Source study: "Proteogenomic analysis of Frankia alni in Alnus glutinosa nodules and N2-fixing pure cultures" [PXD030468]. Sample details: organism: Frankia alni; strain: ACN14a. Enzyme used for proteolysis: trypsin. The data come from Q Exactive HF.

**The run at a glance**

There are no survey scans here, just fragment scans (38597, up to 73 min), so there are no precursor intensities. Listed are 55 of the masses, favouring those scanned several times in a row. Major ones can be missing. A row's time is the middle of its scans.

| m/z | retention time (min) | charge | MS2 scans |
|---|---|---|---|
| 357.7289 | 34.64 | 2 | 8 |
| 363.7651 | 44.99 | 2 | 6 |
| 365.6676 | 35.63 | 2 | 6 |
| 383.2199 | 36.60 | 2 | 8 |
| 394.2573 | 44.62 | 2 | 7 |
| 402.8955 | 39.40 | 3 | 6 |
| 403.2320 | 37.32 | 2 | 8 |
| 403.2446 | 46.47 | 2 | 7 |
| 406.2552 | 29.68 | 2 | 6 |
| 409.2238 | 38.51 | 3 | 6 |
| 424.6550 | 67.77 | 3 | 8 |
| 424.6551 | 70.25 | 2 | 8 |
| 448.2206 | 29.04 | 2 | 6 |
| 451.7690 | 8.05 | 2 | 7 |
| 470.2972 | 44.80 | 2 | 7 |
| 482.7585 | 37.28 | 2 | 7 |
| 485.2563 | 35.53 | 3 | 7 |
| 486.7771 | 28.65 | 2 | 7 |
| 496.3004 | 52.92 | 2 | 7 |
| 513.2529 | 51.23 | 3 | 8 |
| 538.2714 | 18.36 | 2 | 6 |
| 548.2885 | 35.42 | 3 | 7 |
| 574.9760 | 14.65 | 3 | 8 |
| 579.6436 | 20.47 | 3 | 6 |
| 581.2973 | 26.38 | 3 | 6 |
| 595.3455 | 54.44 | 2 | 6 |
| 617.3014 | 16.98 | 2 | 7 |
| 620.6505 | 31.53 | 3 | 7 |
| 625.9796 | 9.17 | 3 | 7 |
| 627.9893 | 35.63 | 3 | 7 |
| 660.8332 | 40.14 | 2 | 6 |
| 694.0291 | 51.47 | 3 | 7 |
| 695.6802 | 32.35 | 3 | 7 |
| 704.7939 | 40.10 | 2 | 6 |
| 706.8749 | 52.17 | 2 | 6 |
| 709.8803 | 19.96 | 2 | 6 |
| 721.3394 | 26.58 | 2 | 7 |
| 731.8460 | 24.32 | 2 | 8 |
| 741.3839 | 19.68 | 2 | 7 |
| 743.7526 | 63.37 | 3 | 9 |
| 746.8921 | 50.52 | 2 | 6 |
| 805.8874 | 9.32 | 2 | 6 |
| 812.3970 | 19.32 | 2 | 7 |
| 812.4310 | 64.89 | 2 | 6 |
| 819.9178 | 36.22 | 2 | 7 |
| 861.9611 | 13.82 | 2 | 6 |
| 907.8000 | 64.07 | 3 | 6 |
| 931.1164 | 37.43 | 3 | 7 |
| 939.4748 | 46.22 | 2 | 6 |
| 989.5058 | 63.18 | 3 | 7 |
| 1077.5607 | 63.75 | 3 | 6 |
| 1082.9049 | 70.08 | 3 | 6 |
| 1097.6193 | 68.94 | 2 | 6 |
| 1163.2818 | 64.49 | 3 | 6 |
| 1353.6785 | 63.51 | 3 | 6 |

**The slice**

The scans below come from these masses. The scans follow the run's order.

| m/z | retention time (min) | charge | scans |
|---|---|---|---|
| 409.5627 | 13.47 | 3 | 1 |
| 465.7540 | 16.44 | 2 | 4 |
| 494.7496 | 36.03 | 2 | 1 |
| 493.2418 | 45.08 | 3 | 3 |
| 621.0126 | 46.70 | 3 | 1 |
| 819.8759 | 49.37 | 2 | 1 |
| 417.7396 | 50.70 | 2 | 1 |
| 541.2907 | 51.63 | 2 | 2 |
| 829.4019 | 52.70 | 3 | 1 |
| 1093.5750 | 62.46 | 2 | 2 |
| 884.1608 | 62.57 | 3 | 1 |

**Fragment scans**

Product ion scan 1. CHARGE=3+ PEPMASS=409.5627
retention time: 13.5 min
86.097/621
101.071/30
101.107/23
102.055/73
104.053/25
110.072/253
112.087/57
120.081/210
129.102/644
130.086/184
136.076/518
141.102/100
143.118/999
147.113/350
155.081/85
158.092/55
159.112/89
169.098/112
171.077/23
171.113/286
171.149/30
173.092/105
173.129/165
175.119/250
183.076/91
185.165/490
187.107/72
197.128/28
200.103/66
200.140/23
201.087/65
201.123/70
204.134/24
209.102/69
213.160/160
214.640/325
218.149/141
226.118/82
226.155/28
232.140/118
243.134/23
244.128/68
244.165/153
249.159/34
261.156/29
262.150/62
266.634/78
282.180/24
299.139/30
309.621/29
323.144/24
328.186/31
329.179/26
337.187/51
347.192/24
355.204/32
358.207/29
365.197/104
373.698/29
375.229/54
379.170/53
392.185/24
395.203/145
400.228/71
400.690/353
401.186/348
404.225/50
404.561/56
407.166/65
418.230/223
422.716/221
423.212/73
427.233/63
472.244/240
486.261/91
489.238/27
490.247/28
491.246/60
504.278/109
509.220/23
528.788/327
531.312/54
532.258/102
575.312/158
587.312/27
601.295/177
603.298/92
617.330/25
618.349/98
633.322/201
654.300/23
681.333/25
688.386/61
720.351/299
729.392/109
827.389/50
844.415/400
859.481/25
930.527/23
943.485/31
Assigned peaks: y1 (147.113); y2 (244.165); y3 (358.207); y4 (486.261); y5 (601.295); y6 (729.392); y6 2+ (365.197); y7 (844.415); y7 2+ (422.716); y8 (943.485); y8 2+ (472.244); y9 2+ (528.788); b2 (171.113); y1-H2O (129.102); y1-NH3 (130.086); y2-H2O (226.155); y7-NH3 (827.389); a2 (143.118); internal LVD (328.186); imm. L/I (86.097); imm. Q (101.071); imm. K (101.107)
Proposed sequence: AVLVDKDQNPK (99%)

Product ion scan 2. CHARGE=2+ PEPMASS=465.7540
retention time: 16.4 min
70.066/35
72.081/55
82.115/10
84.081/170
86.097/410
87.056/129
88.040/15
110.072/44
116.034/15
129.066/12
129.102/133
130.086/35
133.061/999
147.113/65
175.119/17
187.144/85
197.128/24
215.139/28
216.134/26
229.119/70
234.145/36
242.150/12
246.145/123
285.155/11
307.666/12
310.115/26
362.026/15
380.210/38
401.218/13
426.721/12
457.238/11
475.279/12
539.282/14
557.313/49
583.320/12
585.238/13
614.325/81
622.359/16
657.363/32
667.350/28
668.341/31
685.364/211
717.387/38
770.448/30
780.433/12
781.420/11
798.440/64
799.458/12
Assigned peaks: -
Proposed sequence: no reliable match

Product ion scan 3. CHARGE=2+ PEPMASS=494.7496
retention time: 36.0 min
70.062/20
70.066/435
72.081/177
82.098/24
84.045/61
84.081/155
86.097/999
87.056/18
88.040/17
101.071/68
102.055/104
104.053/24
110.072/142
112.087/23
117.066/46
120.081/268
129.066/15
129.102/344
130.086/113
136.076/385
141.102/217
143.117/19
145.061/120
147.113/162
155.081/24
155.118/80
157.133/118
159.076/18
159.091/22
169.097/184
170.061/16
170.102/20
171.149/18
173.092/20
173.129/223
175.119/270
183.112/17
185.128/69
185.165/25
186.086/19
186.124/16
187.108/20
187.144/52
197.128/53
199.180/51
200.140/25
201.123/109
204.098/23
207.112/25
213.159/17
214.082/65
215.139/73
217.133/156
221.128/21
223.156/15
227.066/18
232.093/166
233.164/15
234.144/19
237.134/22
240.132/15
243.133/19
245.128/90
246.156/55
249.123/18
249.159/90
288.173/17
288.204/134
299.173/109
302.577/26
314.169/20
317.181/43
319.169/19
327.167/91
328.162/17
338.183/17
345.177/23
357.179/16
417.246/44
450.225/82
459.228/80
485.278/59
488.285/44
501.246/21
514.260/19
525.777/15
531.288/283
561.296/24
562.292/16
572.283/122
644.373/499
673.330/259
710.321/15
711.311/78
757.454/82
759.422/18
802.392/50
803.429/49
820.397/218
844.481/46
Assigned peaks: y1 (175.119); y2 (338.183); y3 (501.246); y4 (572.283); y5 (673.330); y6 (820.397); y7 2+ (459.228); b2 (169.097); y5-H2O 2+ (328.162); y6-H2O (802.392); y7-H2O 2+ (450.225); a2 (141.102); a3 (288.173); imm. P (70.066); imm. R-NH3 (112.087); imm. F (120.081); imm. Y (136.076); b2 M+1 (170.102)
Proposed sequence: APFTAYYR (99%)
Looks chimeric with: SGSIINEIR (2+, m/z 494.77): b2 (145.061); b3 (232.093); y2 (288.204); b4 (345.177); y3 (417.246); y4 (531.288); y5 (644.373); y6 (757.454)

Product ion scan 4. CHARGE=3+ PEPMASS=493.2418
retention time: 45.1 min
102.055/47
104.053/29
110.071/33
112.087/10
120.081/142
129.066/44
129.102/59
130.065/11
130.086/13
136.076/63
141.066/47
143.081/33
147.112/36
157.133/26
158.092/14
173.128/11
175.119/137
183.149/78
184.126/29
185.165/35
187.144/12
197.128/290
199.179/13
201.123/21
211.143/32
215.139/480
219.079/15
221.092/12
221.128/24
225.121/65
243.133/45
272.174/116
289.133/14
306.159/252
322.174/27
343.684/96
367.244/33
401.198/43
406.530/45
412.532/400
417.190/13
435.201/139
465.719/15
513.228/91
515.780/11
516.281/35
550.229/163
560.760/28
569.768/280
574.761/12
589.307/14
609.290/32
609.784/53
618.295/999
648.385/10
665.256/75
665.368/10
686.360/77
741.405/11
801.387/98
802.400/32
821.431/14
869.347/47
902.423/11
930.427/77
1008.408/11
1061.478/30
Assigned peaks: y1 (175.119); y2 (306.159); y3 (435.201); y4 (550.229); y5 (665.256); y7 (869.347); y8 2+ (513.228); y9 2+ (569.768); y10 2+ (618.295); y10 3+ (412.532); b2 (243.133); y1-NH3 (158.092); y2-NH3 (289.133); y3-H2O (417.190); y9-H2O 2+ (560.760); y10-H2O 2+ (609.290); y10-NH3 2+ (609.784); b2-H2O (225.121); b3-H2O (322.174); b6-H2O (648.385); a1 (102.055); a2 (215.139); internal LP-CO (183.149); internal LP (211.143); internal PLR (367.244); internal PLRGFD (686.360); imm. M (104.053); imm. R-NH3 (112.087); imm. F (120.081)
Proposed sequence: ELPLRGFDDEMR (99%)

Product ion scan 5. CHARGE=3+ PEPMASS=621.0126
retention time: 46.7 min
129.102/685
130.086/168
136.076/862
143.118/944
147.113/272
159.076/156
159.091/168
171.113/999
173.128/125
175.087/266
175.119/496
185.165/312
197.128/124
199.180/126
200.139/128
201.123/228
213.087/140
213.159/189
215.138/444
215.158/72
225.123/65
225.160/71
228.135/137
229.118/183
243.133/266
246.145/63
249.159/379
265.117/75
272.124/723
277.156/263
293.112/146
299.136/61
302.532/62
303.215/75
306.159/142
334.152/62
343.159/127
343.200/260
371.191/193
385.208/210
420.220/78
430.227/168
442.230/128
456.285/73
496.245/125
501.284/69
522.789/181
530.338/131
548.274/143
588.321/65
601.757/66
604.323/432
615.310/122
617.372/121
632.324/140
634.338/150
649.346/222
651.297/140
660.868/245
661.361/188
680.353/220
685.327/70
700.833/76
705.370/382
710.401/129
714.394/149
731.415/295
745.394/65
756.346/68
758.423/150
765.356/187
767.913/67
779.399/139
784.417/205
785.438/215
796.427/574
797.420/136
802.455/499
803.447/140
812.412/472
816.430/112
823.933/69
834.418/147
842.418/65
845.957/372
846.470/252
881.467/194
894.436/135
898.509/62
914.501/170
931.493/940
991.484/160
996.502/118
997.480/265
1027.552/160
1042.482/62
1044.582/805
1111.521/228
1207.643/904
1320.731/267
Assigned peaks: y1 (175.119); y2 (303.215); y5 (530.338); y6 (617.372); y7 (731.415); y8 (802.455); y9 (931.493); y10 (1044.582); y10 2+ (522.789); y11 (1207.643); y11 2+ (604.323); y12 (1320.731); y12 2+ (660.868); y13 2+ (710.401); y14 2+ (767.913); y15 2+ (796.427); y16 2+ (845.957); y17 2+ (881.467); b2 (171.113); b5 (442.230); y7-NH3 (714.394); y10-NH3 (1027.552); a2 (143.118); internal VI-CO (185.165); internal VI (213.159); internal IE-CO (215.138); internal IE-H2O (225.123); internal AVG (228.135); internal IE (243.133); internal IY-CO (249.159); internal VGD (272.124); internal IY (277.156); internal AVGD (343.159); internal VGDV (371.191); internal GDVI (385.208); imm. Y (136.076)
Proposed sequence: VAVGDVIYIEANSGAVKR (99%)

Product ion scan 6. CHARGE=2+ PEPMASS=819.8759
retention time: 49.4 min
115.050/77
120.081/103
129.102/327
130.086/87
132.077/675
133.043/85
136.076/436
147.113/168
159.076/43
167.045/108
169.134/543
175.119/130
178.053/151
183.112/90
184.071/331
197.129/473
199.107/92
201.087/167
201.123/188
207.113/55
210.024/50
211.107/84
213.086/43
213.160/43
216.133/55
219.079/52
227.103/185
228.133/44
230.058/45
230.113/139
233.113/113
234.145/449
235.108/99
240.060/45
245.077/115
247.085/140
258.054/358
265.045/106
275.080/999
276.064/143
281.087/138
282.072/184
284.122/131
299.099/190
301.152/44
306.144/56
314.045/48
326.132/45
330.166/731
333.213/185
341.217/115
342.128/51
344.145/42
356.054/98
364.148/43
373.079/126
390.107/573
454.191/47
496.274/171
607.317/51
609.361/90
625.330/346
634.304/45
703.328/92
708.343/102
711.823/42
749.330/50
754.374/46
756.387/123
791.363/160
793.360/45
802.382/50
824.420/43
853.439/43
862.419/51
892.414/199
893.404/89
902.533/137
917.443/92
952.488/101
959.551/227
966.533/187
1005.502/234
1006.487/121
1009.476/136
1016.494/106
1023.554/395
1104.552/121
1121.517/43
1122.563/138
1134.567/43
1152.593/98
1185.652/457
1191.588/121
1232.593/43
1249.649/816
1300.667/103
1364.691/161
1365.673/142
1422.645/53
Assigned peaks: y1 (147.113); y2 (234.145); y3 (333.213); y4 (496.274); y5 (609.361); y8 (966.533); y9 (1023.554); y10 (1152.593); y11 (1249.649); y11 2+ (625.330); b2 (275.080); b3 (390.107); y1-H2O (129.102); y1-NH3 (130.086); y2-H2O (216.133); y8-CH4SO (902.533); y9-CH4SO (959.551); y11-CH4SO (1185.652); b2-NH3 (258.054); b3-NH3 (373.079); a2 (247.085); internal PEG (284.122); internal DPE (342.128); imm. C(cam) (133.043); imm. Y (136.076)
Proposed sequence: NC(cam)DPEGPLM(ox)LYVSK (99%)

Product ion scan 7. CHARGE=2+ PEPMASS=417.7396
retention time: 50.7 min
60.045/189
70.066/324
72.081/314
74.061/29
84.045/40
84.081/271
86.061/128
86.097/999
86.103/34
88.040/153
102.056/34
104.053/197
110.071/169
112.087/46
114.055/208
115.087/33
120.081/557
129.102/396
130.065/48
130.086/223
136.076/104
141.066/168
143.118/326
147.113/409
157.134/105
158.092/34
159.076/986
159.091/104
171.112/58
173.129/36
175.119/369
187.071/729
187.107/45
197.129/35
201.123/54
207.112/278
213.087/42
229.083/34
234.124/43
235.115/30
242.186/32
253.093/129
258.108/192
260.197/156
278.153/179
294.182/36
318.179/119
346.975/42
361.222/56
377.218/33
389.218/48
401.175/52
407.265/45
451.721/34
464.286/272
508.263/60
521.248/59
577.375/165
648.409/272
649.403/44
Assigned peaks: y1 (147.113); y2 (260.197); y3 (407.265); y4 (464.286); y5 (577.375); y6 (648.409); b2 (187.071); b3 (258.108); y1-H2O (129.102); y1-NH3 (130.086); y2-H2O (242.186); a1 (88.040); a2 (159.076); internal LG-CO (143.118); internal LG (171.112); internal LGF (318.179); internal ALGF (389.218); imm. K-NH3 (84.081); imm. L/I (86.097); imm. F (120.081)
Proposed sequence: DAALGFLK (99%)

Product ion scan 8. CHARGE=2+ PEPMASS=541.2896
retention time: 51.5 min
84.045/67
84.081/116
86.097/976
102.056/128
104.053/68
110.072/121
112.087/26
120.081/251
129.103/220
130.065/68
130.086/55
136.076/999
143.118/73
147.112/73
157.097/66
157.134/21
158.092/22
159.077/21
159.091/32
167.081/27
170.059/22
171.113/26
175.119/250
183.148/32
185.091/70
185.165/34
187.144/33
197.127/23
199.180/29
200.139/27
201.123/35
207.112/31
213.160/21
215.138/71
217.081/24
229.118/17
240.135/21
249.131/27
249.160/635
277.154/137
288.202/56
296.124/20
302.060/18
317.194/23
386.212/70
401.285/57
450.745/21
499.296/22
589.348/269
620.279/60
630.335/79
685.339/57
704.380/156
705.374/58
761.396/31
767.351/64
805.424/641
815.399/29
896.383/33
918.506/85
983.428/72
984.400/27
Assigned peaks: y1 (175.119); y2 (288.202); y3 (401.285); y5 (589.348); y6 (704.380); y7 (805.424); y8 (918.506); b2 (277.154); y1-NH3 (158.092); a2 (249.160); internal LT-CO (187.144); internal LT-H2O (197.127); internal LT (215.138); internal TD (217.081); imm. L/I (86.097); imm. M (104.053); imm. R-NH3 (112.087); imm. Y (136.076)
Proposed sequence: YLTDGMLLR (95%)

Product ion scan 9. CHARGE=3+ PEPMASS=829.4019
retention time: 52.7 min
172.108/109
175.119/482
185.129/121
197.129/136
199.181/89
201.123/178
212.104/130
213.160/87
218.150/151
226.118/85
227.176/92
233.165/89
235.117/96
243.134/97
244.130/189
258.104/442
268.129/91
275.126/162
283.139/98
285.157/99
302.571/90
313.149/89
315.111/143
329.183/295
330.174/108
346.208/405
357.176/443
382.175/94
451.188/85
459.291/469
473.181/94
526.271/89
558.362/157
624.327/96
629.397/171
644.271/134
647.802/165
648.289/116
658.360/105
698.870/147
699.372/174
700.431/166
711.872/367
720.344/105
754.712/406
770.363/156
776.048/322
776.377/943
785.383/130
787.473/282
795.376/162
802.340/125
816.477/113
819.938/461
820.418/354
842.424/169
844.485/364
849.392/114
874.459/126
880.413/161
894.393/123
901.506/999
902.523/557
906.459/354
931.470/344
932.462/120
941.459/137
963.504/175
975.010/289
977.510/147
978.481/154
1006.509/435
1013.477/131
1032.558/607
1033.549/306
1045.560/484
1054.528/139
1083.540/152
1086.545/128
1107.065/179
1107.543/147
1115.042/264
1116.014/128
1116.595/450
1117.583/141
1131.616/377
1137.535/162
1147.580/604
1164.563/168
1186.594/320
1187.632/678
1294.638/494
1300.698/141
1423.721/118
Assigned peaks: y2 (218.150); y4 (346.208); y5 (459.291); y6 (558.362); y7 (629.397); y8 (700.431); y9 (787.473); y10 (844.485); y11 (901.506); y12 (1032.558); y13 (1147.580); y14 (1294.638); y15 2+ (711.872); y16 2+ (785.383); y18 2+ (906.459); y20 2+ (1006.509); y21 2+ (1086.545); y22 2+ (1115.042); y23 3+ (776.048); b4 (313.149); b5 (473.181); b8 (802.340); b20 2+ (1013.477); y2-NH3 (201.123); y4-NH3 (329.183); y16-H2O 2+ (776.377); y18-CH4SO 2+ (874.459); y21-CH4SO 2+ (1054.528); a4 (285.157); internal GPG (212.104); internal PGC(cam) (315.111); internal PGC(cam)SIE (644.271)
Proposed sequence: TGPGC(cam)SIELM(ox)KFDMGGSAAVLGAAK selected as M+2 (99%)

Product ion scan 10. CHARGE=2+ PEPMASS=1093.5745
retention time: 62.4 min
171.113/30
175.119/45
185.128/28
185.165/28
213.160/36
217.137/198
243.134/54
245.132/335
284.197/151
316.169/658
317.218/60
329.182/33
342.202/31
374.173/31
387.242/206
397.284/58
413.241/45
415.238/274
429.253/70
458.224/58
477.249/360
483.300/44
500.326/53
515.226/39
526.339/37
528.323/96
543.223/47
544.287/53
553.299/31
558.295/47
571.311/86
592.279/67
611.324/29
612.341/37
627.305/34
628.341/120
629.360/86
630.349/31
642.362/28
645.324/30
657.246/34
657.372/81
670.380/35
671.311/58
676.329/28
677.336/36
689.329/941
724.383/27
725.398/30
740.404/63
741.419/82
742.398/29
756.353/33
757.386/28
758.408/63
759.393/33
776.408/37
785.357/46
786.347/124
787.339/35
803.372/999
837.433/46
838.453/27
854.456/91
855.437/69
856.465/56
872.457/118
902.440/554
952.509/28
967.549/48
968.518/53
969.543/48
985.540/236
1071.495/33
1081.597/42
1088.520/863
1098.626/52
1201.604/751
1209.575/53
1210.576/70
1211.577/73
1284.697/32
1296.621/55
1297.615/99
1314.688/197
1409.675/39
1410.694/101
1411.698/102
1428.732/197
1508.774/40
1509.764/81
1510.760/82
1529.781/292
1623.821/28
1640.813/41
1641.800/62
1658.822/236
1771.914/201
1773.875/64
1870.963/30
Assigned peaks: -
Proposed sequence: unassigned

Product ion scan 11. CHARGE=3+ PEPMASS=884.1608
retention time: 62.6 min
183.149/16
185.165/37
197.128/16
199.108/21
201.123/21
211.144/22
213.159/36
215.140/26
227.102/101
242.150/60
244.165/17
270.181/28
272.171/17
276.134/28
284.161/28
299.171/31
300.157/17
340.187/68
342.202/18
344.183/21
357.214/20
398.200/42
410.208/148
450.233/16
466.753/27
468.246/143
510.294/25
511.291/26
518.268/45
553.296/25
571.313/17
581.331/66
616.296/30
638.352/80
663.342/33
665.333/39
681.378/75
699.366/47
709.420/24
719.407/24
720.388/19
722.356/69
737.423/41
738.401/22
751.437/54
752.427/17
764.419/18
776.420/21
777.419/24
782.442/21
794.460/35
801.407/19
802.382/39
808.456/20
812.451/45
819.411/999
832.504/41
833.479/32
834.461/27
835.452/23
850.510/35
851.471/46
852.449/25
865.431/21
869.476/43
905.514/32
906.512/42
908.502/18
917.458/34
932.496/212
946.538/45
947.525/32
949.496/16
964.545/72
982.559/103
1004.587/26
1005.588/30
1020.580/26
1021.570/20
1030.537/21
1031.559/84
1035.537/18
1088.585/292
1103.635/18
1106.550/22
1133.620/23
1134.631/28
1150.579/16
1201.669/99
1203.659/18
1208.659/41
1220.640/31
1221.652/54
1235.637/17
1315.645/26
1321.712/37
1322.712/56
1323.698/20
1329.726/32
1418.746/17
Assigned peaks: y5 (518.268); y6 (665.333); y7 (722.356); y8 (819.411); y8 2+ (410.208); y9 (932.496); y9 2+ (466.753); y10 (1031.559); y11 (1088.585); y12 (1201.669); y13 (1329.726); b2 (201.123); b6 (571.313); b7 (699.366); b8 (812.451); b9 (869.476); b10 (982.559); b12 (1208.659); y8-H2O (801.407); y8-NH3 (802.382); y15-H2O 2+ (777.419); b3-H2O (284.161); b6-H2O (553.296); b9-H2O (851.471); b9-NH3 (852.449); b10-H2O (964.545); internal LP-CO (183.149); internal VI-CO (185.165); internal TP (199.108); internal LP (211.144); internal VI (213.159); internal PE (227.102); internal QL (242.150); internal LGV (270.181); internal QLG (299.171); internal TPT (300.157); internal LPE (340.187); internal PELQ (468.246); internal PTAQL (511.291); internal PELQL (581.331); internal PELQLG (638.352)
Proposed sequence: ISTPTAQLGLPELQLGVIPGFGGTQR (99%)

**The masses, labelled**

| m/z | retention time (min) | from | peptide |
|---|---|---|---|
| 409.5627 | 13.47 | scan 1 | AVLVDKDQNPK |
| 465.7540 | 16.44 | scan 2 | unlabelled |
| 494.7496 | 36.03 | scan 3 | APFTAYYR |
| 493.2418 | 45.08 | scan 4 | ELPLRGFDDEMR |
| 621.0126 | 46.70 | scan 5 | VAVGDVIYIEANSGAVKR |
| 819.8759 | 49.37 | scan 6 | NC(cam)DPEGPLM(ox)LYVSK |
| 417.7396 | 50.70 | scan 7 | DAALGFLK |
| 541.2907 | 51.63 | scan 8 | YLTDGMLLR |
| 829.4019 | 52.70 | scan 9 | TGPGC(cam)SIELM(ox)KFDMGGSAAVLGAAK selected as M+2 |
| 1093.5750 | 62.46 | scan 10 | unlabelled |
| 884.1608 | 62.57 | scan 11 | ISTPTAQLGLPELQLGVIPGFGGTQR |